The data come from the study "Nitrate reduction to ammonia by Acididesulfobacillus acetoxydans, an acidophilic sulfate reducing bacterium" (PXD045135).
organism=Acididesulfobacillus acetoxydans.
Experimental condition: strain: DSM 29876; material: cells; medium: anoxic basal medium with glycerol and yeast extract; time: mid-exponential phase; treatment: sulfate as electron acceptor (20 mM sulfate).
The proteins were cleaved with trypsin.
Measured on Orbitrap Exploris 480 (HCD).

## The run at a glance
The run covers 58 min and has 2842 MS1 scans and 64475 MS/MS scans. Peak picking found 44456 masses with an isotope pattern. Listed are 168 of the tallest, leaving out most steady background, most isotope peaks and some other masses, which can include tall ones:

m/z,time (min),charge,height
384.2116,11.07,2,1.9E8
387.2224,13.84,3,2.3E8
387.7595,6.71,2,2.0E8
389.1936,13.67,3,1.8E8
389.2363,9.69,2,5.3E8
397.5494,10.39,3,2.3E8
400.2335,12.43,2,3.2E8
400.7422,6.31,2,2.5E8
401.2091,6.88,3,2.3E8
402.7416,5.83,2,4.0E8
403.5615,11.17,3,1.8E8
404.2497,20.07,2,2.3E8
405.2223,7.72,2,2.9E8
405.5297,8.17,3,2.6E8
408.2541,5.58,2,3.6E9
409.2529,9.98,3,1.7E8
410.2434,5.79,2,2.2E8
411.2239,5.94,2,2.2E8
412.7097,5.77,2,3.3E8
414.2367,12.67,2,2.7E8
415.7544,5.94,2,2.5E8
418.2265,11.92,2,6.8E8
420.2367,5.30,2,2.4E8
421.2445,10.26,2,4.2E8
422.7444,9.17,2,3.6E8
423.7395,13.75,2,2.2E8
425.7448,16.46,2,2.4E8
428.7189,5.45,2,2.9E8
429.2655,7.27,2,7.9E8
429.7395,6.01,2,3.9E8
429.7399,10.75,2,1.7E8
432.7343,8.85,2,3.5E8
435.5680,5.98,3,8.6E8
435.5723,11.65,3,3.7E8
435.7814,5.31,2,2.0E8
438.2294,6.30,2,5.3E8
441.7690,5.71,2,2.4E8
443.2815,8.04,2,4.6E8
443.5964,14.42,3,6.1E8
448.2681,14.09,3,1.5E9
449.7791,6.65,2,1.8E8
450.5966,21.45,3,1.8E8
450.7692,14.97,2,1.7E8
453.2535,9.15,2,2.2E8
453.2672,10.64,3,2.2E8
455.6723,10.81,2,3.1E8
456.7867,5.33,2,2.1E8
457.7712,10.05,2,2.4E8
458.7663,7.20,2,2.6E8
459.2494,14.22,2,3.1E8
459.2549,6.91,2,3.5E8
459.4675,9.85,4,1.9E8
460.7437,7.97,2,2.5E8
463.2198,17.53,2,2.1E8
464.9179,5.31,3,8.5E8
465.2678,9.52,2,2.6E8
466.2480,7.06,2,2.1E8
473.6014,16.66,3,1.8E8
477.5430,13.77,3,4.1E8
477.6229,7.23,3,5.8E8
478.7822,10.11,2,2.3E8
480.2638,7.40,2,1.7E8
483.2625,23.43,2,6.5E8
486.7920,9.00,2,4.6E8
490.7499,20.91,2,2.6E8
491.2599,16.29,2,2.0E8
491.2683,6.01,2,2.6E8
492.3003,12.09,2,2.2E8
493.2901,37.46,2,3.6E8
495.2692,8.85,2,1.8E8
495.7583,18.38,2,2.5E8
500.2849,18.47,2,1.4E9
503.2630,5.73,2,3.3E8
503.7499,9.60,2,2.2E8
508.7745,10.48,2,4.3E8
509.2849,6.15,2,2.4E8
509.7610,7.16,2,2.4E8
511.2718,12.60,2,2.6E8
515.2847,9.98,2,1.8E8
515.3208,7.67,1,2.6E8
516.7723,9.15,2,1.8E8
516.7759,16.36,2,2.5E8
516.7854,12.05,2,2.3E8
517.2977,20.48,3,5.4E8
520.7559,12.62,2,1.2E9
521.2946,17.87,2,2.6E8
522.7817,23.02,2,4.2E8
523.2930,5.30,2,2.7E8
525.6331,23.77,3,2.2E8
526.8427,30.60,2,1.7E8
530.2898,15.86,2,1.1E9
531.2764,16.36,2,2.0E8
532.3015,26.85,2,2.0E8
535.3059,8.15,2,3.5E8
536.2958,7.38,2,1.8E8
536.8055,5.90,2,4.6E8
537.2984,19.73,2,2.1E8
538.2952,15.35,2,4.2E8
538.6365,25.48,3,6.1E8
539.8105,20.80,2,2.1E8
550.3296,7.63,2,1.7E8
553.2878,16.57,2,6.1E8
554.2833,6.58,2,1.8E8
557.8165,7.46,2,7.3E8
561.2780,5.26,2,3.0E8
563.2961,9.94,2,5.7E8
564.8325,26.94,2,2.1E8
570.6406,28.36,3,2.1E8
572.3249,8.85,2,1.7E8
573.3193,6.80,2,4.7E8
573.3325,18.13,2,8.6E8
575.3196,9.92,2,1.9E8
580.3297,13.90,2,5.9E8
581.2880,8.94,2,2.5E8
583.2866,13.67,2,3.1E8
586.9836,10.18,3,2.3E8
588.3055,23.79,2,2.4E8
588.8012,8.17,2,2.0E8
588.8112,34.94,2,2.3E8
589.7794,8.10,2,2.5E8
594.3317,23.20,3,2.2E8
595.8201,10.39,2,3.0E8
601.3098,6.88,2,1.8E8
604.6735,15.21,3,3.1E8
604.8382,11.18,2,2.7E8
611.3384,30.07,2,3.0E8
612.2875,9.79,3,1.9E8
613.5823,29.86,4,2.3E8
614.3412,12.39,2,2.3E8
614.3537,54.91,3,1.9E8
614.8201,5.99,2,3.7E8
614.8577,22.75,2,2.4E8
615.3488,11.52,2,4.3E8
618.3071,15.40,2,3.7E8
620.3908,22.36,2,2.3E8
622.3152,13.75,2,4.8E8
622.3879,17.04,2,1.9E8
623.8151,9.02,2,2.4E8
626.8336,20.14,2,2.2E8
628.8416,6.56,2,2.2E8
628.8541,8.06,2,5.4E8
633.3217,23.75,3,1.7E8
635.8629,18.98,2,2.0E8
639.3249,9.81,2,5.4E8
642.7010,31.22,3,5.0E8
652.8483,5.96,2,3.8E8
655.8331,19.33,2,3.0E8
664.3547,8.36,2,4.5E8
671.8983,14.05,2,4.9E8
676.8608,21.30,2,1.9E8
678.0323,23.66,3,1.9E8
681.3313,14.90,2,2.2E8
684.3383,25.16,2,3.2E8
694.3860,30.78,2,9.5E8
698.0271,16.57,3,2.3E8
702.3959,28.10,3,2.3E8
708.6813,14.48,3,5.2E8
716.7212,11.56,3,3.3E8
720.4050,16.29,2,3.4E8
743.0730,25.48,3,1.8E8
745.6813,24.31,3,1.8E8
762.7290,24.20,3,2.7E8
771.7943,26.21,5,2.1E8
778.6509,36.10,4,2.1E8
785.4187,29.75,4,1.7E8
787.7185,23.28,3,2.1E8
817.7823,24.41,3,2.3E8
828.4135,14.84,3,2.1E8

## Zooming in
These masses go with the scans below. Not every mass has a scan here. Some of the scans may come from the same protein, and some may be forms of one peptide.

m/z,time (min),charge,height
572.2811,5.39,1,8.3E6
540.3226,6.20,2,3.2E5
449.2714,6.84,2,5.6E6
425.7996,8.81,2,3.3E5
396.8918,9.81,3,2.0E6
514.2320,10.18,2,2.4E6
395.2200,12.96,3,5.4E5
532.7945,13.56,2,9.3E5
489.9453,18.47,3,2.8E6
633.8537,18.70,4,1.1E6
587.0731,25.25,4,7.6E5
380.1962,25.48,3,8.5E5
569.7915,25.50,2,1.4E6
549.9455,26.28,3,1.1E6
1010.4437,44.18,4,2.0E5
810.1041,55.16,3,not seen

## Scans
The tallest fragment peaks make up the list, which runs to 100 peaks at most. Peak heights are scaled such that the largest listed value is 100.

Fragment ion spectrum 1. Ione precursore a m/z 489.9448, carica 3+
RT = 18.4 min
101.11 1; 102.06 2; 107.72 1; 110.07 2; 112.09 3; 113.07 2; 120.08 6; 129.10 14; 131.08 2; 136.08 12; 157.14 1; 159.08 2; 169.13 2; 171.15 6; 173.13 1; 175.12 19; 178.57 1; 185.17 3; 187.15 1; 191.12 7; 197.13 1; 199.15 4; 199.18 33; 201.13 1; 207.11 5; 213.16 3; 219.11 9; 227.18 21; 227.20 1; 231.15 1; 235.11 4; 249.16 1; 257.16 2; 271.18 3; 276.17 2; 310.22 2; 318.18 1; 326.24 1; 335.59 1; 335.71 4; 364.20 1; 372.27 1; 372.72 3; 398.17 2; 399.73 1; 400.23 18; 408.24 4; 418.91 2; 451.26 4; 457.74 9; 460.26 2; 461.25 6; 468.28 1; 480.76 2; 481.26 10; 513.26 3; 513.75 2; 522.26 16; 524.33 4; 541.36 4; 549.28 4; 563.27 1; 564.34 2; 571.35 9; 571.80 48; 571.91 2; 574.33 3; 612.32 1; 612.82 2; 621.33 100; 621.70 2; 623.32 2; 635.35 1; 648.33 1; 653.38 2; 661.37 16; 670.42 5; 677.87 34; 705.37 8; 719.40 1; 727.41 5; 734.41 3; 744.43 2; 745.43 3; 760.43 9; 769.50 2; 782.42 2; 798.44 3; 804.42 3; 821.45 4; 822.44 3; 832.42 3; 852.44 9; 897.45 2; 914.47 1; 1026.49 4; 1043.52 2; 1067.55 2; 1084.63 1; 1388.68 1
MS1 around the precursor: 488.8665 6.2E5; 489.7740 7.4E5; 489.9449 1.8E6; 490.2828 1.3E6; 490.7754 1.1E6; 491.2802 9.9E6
Labelled peaks:
- 175.12: y1
- 541.36: y4
- 271.18: y4^2
- 335.71: y5^2
- 400.23: y6^2
- 914.47: y7
- 457.74: y7^2
- 1043.52: y8
- 522.26: y8^2
- 571.80: y9^2
- 621.33: y10^2
- 677.87: y11^2
- 227.18: b2
- 326.24: b3
- 524.33: y4-NH3
- 653.38: y5-NH3
- 782.42: y6-NH3
- 897.45: y7-NH3
- 1026.49: y8-NH3
- 513.26: y8-H2O^2
- 513.75: y8-NH3^2
- 612.32: y10-H2O^2
- 612.82: y10-NH3^2
- 199.18: a2
- 171.15: int VV-CO
- 185.17: int LV-CO
- 199.15: int VV
- 213.16: int LV
- 102.06: imm(E)
- 112.09: imm(R-NH3)
Assignment: ILVVEDEEPIRR (high)
Source protein: Stage 0 sporulation protein A homolog (DEACI_2843, A0A8S0X633)
Further peaks fit a co-eluting peptide: AFVSLGQTR [z=2] - b2 219.11, b3 318.18, y4 461.25, y5 574.33, y6 661.37, y7 760.43

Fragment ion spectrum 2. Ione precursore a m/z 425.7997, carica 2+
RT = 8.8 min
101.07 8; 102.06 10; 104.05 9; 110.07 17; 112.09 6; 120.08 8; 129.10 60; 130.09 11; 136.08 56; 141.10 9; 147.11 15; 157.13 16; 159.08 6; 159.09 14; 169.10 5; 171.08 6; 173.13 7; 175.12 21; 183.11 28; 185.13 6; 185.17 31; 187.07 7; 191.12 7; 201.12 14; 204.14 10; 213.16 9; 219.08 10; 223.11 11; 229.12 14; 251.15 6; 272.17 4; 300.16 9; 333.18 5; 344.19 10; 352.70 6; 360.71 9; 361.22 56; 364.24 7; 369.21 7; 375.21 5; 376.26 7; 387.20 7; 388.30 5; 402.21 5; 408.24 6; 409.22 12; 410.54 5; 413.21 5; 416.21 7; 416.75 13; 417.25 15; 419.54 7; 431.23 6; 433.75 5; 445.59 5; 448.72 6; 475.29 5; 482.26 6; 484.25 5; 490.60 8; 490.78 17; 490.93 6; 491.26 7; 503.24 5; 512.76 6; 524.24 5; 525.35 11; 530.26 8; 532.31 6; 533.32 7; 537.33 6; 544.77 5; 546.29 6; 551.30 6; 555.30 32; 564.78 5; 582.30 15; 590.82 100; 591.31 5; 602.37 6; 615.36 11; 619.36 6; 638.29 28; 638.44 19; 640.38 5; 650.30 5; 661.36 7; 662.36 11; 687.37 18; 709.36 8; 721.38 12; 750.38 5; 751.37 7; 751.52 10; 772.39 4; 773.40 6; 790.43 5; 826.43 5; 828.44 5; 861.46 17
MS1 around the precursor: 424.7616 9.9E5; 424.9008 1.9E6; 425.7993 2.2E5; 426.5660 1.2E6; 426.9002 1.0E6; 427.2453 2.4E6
Labelled peaks:
- 147.11: y1
- 388.30: y3
- 525.35: y4
- 638.44: y5
- 751.52: y6
- 376.26: y6^2
- 213.16: b2
- 129.10: y1-H2O
- 130.09: y1-NH3
- 185.17: a2
- 110.07: imm(H)
Assignment: VLIHLKK (medium)
Source protein: SNARE associated Golgi protein (DEACI_4097, A0A8S0WRF9), if the peptide is right

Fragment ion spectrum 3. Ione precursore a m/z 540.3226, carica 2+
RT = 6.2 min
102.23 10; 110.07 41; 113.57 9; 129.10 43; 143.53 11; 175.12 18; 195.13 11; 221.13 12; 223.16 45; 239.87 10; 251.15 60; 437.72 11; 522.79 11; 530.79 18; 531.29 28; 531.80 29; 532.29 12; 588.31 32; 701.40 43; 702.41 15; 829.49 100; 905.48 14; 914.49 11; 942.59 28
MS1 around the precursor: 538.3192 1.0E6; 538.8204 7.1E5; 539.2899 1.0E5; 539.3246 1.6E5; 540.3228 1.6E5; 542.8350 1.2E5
Labelled peaks:
- 175.12: y1
- 588.31: y5
- 701.40: y6
- 829.49: y7
- 942.59: y8
- 251.15: b2
- 223.16: a2
- 531.80: p-NH3^2
- 110.07: imm(H)
Assignment: HLKITSQPR (high)
Source protein: Glycolate oxidase iron-sulfur subunit (DEACI_0107, A0A8S0WKM8)

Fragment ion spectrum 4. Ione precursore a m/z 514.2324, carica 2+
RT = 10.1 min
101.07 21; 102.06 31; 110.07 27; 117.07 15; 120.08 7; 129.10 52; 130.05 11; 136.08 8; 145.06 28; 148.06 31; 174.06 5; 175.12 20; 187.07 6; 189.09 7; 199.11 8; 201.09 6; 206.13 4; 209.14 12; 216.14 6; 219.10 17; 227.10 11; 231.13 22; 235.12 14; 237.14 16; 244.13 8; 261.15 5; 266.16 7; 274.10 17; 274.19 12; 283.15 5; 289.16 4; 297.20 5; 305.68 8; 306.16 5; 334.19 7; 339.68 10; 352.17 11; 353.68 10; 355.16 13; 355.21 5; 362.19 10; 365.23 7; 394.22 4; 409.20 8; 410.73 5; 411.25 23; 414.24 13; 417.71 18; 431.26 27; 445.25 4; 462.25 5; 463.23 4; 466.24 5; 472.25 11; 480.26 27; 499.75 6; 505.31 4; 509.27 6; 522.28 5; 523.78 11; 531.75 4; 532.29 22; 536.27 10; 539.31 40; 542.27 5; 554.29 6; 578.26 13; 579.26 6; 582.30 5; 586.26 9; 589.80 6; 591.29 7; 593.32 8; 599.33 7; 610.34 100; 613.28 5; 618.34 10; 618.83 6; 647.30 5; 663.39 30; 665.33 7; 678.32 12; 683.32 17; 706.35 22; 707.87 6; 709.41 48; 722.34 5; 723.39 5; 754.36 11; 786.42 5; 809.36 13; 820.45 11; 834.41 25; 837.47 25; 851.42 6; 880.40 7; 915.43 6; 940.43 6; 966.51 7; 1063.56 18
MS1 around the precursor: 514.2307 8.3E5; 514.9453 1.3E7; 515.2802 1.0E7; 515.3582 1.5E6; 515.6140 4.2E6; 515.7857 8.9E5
Labelled peaks:
- 148.06: y1
- 219.10: y2
- 586.26: y5
- 683.32: y6
- 754.36: y7
- 940.43: y9
- 145.06: b2
- 274.10: b3
- 579.26: b6
- 678.32: b7
- 809.36: b8
- 880.40: b9
- 130.05: y1-H2O
- 201.09: y2-H2O
- 117.07: a2
- 102.06: imm(E)
- 110.07: imm(H)
Assignment: SGEAPHVMAE (high)
Source protein: Drug resistance transporter EmrB/QacA subfamily (DEACI_0229, A0A8S0VVJ1)
Further peaks fit a co-eluting peptide: KHVDPEQVAQHVR [z=3] - y1 175.12, b2 266.16, y2 274.19, b3 365.23, y3 411.25, b4 480.26, y4 539.31, y5 610.34, y6 709.41, b7 834.41, y7 837.47, y8 966.51, y9 1063.56

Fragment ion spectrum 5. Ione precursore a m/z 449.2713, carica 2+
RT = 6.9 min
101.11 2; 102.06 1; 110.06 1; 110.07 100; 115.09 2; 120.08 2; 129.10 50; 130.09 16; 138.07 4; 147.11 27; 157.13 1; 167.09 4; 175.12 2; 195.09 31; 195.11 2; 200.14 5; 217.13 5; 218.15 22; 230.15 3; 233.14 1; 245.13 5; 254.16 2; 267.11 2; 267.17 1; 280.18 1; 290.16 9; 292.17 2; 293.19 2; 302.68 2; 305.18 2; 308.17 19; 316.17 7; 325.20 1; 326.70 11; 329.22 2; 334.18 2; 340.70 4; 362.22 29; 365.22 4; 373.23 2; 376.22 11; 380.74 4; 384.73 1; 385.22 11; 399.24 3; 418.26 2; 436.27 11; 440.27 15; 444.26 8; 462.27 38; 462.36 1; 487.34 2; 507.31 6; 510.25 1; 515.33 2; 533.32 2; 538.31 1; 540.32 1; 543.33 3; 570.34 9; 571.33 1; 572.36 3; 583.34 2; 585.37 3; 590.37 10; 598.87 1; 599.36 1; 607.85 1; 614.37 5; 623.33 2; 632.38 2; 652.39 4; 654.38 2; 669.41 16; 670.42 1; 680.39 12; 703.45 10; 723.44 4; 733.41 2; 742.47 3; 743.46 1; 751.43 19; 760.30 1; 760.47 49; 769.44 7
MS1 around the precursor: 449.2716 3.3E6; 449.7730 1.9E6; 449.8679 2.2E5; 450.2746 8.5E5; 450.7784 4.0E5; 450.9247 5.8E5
Labelled peaks:
- 147.11: y1
- 218.15: y2
- 365.22: y3
- 462.27: y4
- 590.37: y5
- 703.45: y6
- 760.47: y7
- 380.74: y7^2
- 195.09: b2
- 308.17: b3
- 436.27: b4
- 533.32: b5
- 267.17: b5^2
- 680.39: b6
- 340.70: b6^2
- 751.43: b7
- 376.22: b7^2
- 129.10: y1-H2O
- 130.09: y1-NH3
- 200.14: y2-H2O
- 444.26: y4-H2O
- 743.46: y7-NH3
- 290.16: b3-H2O
- 418.26: b4-H2O
- 733.41: b7-H2O
- 167.09: a2
- 280.18: a3
- 652.39: a6
- 723.44: a7
- 440.27: p-H2O^2
- 217.13: int PF-CO
- 245.13: int PF
- 316.17: int PFA
- 373.23: int KPF
- 101.11: imm(K)
- 110.07: imm(H)
- 120.08: imm(F)
Assignment: HGIKPFAK (high)
Source protein: Glycolate oxidase iron-sulfur subunit (DEACI_0107, A0A8S0WKM8)

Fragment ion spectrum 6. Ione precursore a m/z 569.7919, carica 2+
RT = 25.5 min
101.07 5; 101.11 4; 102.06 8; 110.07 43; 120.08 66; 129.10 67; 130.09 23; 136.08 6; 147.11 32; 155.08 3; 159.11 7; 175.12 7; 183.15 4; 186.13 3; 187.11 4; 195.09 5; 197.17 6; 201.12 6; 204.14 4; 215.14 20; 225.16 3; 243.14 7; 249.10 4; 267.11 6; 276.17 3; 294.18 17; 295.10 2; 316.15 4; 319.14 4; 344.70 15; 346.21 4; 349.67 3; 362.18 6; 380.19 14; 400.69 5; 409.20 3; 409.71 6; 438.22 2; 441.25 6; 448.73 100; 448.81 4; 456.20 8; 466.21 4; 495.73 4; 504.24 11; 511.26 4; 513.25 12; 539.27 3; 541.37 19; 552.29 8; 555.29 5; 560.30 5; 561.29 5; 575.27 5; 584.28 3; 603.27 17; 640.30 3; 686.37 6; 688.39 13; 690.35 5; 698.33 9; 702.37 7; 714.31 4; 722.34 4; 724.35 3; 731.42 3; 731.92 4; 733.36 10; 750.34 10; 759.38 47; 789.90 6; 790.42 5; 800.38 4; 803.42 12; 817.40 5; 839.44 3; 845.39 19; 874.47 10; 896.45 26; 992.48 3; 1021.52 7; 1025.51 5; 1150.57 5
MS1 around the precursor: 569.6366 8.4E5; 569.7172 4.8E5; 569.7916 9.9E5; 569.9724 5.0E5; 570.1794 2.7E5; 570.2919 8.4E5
Labelled peaks:
- 147.11: y1
- 294.18: y2
- 441.25: y3
- 555.29: y4
- 702.37: y5
- 759.38: y6
- 896.45: y7
- 448.73: y7^2
- 1025.51: y8
- 513.25: y8^2
- 243.14: b2
- 380.19: b3
- 584.28: b5
- 698.33: b6
- 349.67: b6^2
- 845.39: b7
- 992.48: b8
- 129.10: y1-H2O
- 130.09: y1-NH3
- 276.17: y2-H2O
- 504.24: y8-H2O^2
- 362.18: b3-H2O
- 215.14: a2
- 817.40: a7
- 561.29: p-NH3^2
- 195.09: int HG
- 249.10: int EH-H2O
- 267.11: int EH
- 319.14: int GFN
- 456.20: int HGFN
- 466.21: int GFNF
- 101.11: imm(K)
- 102.06: imm(E)
- 110.07: imm(H)
- 120.08: imm(F)
Assignment: LEHGFNFFK (high)
Source protein: Glycolate oxidase iron-sulfur subunit (DEACI_0107, A0A8S0WKM8)
Further peaks fit a co-eluting peptide: KLSVEEFADWRAAGK [z=3] - y2 204.14, y4 346.21, y6 688.39, y7 803.42, y9 1021.52, y10 1150.57

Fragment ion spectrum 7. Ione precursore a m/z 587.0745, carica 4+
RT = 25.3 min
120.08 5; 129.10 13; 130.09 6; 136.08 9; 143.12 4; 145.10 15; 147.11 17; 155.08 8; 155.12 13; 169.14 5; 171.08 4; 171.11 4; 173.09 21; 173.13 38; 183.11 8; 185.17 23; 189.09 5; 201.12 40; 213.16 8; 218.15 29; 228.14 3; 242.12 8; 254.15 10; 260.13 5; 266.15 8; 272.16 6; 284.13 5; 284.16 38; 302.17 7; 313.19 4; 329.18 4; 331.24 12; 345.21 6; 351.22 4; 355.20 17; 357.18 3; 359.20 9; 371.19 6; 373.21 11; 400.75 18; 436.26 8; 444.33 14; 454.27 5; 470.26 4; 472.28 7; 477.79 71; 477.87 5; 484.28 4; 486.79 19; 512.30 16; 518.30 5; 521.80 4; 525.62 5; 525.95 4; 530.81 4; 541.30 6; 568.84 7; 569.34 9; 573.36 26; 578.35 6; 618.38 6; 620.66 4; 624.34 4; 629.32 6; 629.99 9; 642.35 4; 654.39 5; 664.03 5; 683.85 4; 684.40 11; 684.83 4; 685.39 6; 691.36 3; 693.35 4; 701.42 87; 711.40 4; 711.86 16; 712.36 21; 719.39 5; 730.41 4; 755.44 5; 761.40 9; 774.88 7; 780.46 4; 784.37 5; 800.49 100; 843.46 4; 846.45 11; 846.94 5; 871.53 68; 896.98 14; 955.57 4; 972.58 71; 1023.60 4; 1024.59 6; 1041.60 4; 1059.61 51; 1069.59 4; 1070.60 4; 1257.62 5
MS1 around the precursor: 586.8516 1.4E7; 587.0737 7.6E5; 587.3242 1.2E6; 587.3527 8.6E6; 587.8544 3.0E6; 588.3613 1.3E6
Labelled peaks:
- 518.30: y5
- 711.86: y14^2
- 761.40: y15^2
- 846.45: y17^2
- 896.98: y18^2
- 213.16: b2
- 454.27: b5
- 654.39: b7
- 711.40: b8
- 436.26: b5-H2O
- 185.17: a2
- 120.08: imm(F)
- 712.36: y14^2 isotope
Assignment: LVSGPVTGLVGGSADRFVDGSAKR (fairly high)
Source protein: HEAT repeat protein (DEACI_1546, A0A8S0VX56)
Further peaks fit a co-eluting peptide: LSTAVQELIAK [z=2] - y1 147.11, b2 201.12, y2 218.15, b3 302.17, y3 331.24, b4 373.21, y5 573.36, y6 701.42, y7 800.49, y8 871.53, y9 972.58, y10 1059.61

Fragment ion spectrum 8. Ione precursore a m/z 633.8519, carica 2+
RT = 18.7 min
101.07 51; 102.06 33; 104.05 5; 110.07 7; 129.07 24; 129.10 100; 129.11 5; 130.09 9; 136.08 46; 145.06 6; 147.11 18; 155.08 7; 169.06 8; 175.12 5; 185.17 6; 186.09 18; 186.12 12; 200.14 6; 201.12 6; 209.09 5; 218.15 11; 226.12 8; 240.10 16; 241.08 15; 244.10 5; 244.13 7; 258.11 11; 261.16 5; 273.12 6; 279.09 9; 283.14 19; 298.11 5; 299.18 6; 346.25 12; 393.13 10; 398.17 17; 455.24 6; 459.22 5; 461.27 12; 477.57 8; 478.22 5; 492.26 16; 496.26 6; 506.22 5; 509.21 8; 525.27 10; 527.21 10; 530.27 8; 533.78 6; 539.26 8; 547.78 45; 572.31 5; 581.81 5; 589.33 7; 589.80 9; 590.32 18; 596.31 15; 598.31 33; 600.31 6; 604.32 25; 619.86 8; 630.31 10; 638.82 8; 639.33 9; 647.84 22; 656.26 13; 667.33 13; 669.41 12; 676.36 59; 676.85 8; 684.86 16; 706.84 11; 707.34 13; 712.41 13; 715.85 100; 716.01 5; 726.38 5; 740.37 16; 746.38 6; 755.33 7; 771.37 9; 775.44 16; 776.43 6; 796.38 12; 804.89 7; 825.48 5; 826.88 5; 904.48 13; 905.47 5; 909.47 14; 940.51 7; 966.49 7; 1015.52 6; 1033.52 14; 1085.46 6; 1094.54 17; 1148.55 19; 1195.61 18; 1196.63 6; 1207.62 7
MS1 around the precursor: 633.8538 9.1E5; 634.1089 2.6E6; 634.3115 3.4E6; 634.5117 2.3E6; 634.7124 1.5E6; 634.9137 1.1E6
Labelled peaks: nothing assigned
Assignment: no confident match
Some peaks fit a peptide that may have been co-isolated: YGKFHYLGQLSGQEQPGQDEEVSQDKAK [z=5] - y1 147.11, y2 218.15, y3 346.25, y4 461.27, y5 589.33, y6 676.36, b6 796.38, y8 904.48, b7 909.47, y9 1033.52, b9 1094.54, y10 1148.55, b10 1207.62

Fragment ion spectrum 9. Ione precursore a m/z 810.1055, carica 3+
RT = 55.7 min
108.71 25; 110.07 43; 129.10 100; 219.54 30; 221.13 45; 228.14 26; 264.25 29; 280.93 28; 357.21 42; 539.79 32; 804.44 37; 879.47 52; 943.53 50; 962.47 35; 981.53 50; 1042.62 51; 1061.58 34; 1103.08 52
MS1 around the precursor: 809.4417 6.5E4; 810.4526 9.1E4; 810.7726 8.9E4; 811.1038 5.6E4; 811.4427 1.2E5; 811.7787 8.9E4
Labelled peaks: nothing assigned
Assignment: no confident match

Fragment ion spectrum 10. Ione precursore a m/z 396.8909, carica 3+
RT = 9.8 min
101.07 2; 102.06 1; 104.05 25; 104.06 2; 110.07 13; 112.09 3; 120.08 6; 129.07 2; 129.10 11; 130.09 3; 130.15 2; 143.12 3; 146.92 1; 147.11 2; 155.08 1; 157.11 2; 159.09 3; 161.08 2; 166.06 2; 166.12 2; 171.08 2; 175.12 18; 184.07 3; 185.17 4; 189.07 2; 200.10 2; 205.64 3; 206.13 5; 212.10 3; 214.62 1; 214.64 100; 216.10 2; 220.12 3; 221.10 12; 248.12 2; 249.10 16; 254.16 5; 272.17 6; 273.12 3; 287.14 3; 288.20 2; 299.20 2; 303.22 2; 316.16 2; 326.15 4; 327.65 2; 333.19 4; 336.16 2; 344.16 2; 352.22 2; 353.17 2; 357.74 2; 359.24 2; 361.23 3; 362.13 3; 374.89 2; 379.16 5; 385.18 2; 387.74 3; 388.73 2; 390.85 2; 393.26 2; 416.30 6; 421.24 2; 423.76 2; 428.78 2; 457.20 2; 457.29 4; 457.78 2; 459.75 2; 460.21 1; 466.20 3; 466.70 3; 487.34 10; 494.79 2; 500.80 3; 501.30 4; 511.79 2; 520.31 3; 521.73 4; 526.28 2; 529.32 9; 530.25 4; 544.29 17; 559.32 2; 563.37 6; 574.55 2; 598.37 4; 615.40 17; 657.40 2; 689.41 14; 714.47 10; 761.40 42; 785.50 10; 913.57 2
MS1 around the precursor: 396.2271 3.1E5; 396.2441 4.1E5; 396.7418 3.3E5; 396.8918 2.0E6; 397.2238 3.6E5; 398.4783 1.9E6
Labelled peaks:
- 147.11: y1
- 303.22: y2
- 416.30: y3
- 487.34: y4
- 615.40: y5
- 714.47: y6
- 357.74: y6^2
- 785.50: y7
- 393.26: y7^2
- 428.78: y8^2
- 913.57: y9
- 457.29: y9^2
- 500.80: y10^2
- 529.32: y11^2
- 189.07: b2
- 129.10: y1-H2O
- 130.09: y1-NH3
- 598.37: y5-NH3
- 520.31: y11-H2O^2
- 457.20: b6-H2O
- 161.08: a2
- 200.10: int GAA
- 216.10: int SGA
- 273.12: int GSGA
- 287.14: int SGAA
- 101.07: imm(Q)
- 104.05: imm(M)
- 112.09: imm(R-NH3)
- 501.30: y10^2 isotope
Assignment: MGSGAAVQALRK (high)
Source protein: HEAT repeat protein (DEACI_1546, A0A8S0VX56)

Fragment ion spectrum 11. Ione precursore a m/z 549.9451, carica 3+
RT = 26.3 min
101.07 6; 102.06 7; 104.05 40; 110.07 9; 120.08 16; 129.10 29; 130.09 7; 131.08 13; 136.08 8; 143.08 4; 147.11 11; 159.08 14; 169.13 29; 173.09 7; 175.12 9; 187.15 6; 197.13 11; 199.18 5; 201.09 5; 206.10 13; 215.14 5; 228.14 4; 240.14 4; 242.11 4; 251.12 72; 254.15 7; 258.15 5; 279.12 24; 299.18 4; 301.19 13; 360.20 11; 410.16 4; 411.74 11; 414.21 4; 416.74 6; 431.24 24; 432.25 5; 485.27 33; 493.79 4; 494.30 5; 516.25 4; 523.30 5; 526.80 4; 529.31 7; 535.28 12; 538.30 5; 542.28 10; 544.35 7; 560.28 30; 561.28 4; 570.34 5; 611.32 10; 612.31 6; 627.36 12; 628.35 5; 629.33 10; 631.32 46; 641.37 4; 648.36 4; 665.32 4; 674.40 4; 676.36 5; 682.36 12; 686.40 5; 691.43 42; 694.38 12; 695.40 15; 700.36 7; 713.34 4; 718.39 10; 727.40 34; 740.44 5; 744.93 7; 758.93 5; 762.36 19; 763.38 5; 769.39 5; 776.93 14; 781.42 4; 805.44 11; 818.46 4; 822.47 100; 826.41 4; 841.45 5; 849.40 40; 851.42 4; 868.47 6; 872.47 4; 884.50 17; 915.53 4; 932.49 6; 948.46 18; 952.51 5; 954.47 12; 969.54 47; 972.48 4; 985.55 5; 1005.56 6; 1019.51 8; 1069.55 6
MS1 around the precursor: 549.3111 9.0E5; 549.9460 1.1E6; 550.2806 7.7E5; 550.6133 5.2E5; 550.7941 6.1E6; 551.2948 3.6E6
Labelled peaks:
- 175.12: y1
- 360.20: y3
- 431.24: y4
- 560.28: y5
- 631.32: y6
- 762.36: y7
- 849.40: y8
- 948.46: y9
- 1019.51: y10
- 159.08: b2
- 516.25: b6
- 629.33: b7
- 700.36: b8
- 414.21: y4-NH3
- 242.11: b3-H2O
- 611.32: b7-H2O
- 612.31: b7-NH3
- 682.36: b8-H2O
- 781.42: b9-H2O
- 131.08: a2
- 240.14: int AVS-H2O
- 258.15: int AVS
- 101.07: imm(Q)
- 102.06: imm(E)
- 104.05: imm(M)
Assignment: SATAANLAVSMAEAGQR (high)
Source protein: non-specific protein-tyrosine kinase (DEACI_2068, A0A8S0X7B2)
Further peaks fit a co-eluting peptide: MFMFRLQK [z=2] - y1 147.11, b2 279.12, y5 691.43, y6 822.47, b6 826.41, b7 954.47, y7 969.54

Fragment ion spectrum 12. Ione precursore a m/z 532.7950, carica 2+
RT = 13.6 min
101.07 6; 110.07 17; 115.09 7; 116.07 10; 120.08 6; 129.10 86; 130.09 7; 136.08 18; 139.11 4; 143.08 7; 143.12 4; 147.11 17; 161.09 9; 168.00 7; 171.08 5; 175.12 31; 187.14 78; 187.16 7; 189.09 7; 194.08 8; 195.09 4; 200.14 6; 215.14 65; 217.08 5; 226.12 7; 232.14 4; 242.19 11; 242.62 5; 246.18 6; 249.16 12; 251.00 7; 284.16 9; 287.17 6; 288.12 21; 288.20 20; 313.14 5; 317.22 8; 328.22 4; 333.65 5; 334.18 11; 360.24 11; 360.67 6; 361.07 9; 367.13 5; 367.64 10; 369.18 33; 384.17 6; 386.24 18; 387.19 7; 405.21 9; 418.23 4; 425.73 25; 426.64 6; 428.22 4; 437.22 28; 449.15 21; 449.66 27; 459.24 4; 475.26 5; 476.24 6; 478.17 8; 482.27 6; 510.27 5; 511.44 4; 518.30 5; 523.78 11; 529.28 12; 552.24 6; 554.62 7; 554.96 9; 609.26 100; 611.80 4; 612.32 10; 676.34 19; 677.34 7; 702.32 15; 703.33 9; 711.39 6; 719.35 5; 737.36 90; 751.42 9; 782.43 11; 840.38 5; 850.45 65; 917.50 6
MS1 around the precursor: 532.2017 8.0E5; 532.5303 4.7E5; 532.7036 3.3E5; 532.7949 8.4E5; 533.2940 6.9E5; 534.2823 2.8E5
Labelled peaks:
- 175.12: y1
- 437.22: y3
- 552.24: y4
- 609.26: y5
- 737.36: y6
- 369.18: y6^2
- 850.45: y7
- 425.73: y7^2
- 482.27: y8^2
- 215.14: b2
- 328.22: b3
- 719.35: y6-H2O
- 360.67: y6-NH3^2
- 187.14: a2
- 523.78: p-H2O^2
- 242.19: int IK
- 120.08: imm(F)
Assignment: TLIKGDFDR (high)
Source protein: Glutamyl-tRNA(Gln) amidotransferase subunit A (gatA, A0A8S0Y3T6)
Further peaks fit a co-eluting peptide: STIYPQM[Oxidation]VGHTIAVHDGRK [z=4] - y1 147.11, b2 189.09, y3 360.24, y4 475.26, y5 612.32, y6 711.39, y7 782.43

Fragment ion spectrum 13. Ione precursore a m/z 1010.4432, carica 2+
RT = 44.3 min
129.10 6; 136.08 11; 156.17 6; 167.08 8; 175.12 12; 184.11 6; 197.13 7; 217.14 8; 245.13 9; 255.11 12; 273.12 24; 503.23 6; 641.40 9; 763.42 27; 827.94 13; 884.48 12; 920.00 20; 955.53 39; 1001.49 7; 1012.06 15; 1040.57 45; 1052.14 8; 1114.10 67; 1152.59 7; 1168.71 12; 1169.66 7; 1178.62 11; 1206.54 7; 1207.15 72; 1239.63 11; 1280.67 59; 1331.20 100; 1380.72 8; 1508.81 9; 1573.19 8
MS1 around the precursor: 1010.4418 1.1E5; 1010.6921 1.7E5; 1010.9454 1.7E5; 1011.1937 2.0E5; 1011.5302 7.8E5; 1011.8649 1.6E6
Labelled peaks:
- 503.23: b4
- 129.10: y1-H2O
- 136.08: imm(Y)
Assignment: EEMLNSVWGEDYFGDTK (very low)
Source protein: Stage 0 sporulation protein A homolog (DEACI_2843, A0A8S0X633), if the peptide is right

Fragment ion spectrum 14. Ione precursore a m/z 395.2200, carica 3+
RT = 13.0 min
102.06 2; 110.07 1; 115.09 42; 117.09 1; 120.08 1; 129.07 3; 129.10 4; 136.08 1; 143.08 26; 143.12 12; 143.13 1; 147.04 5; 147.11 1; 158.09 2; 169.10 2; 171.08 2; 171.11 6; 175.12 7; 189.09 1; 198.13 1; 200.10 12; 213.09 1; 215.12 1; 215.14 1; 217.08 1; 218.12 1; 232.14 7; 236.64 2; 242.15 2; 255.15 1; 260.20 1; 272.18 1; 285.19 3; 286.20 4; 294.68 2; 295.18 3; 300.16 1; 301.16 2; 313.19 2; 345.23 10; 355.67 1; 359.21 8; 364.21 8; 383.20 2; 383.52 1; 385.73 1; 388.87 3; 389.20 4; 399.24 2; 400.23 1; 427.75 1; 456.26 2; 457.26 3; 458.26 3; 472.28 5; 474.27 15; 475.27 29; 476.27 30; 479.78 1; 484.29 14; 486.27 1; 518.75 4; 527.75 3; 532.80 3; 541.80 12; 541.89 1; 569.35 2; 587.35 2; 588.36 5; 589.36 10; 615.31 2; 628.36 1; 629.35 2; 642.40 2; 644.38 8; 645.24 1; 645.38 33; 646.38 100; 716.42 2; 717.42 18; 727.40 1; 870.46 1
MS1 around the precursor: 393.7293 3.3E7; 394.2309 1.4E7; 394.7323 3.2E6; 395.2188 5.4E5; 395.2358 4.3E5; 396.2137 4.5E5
Labelled peaks:
- 175.12: y1
- 272.18: y2
- 359.21: y3
- 472.28: y4
- 236.64: y4^2
- 569.35: y5
- 427.75: y7^2
- 484.29: y8^2
- 541.80: y9^2
- 217.08: b2
- 486.27: b4
- 615.31: b5
- 158.09: y1-NH3
- 255.15: y2-NH3
- 532.80: y9-H2O^2
- 189.09: a2
- 102.06: imm(E)
Assignment: TDLREPLSPR (fairly high)
Source protein: Glycolate oxidase iron-sulfur subunit (DEACI_0107, A0A8S0WKM8)
Further peaks fit a co-eluting peptide: AAGLEIGR [z=2] - b2 143.08, b3 200.10, y2 232.14, b4 313.19, y3 345.23, y4 474.27, y5 587.35, y6 644.38

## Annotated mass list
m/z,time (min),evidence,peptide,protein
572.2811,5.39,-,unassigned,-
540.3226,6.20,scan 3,HLKITSQPR,Glycolate oxidase iron-sulfur subunit (A0A8S0WKM8)
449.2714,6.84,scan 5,HGIKPFAK,Glycolate oxidase iron-sulfur subunit (A0A8S0WKM8)
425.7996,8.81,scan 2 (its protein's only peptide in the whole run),VLIHLKK (uncertain),"SNARE associated Golgi protein (A0A8S0WRF9), if the peptide is right (rests on one peptide)"
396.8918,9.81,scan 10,MGSGAAVQALRK,HEAT repeat protein (A0A8S0VX56)
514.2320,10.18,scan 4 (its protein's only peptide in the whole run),SGEAPHVMAE,Drug resistance transporter EmrB/QacA subfamily (A0A8S0VVJ1) (rests on one peptide)
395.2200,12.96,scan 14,TDLREPLSPR,Glycolate oxidase iron-sulfur subunit (A0A8S0WKM8)
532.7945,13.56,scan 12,TLIKGDFDR,gatA
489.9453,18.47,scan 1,ILVVEDEEPIRR,Stage 0 sporulation protein A homolog (A0A8S0X633)
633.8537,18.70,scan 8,unassigned,-
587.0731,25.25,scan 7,LVSGPVTGLVGGSADRFVDGSAKR,HEAT repeat protein (A0A8S0VX56)
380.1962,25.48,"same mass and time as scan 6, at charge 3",LEHGFNFFK,Glycolate oxidase iron-sulfur subunit (A0A8S0WKM8)
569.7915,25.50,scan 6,LEHGFNFFK,Glycolate oxidase iron-sulfur subunit (A0A8S0WKM8)
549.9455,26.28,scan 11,SATAANLAVSMAEAGQR,non-specific protein-tyrosine kinase (A0A8S0X7B2)
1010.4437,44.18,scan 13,EEMLNSVWGEDYFGDTK (only a guess),"Stage 0 sporulation protein A homolog (A0A8S0X633), if the peptide is right"
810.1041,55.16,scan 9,unassigned,-

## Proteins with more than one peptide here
- Scans 3, 5, 6 and 14: 4 peptides of Glycolate oxidase iron-sulfur subunit (DEACI_0107, A0A8S0WKM8). These scans cover residues 29-38, 96-103, 116-124 and 316-324 of its 415 residues.
- Scans 7 and 10: 2 peptides of HEAT repeat protein (DEACI_1546, A0A8S0VX56). These scans cover residues 258-281 and 452-463 of its 498 residues.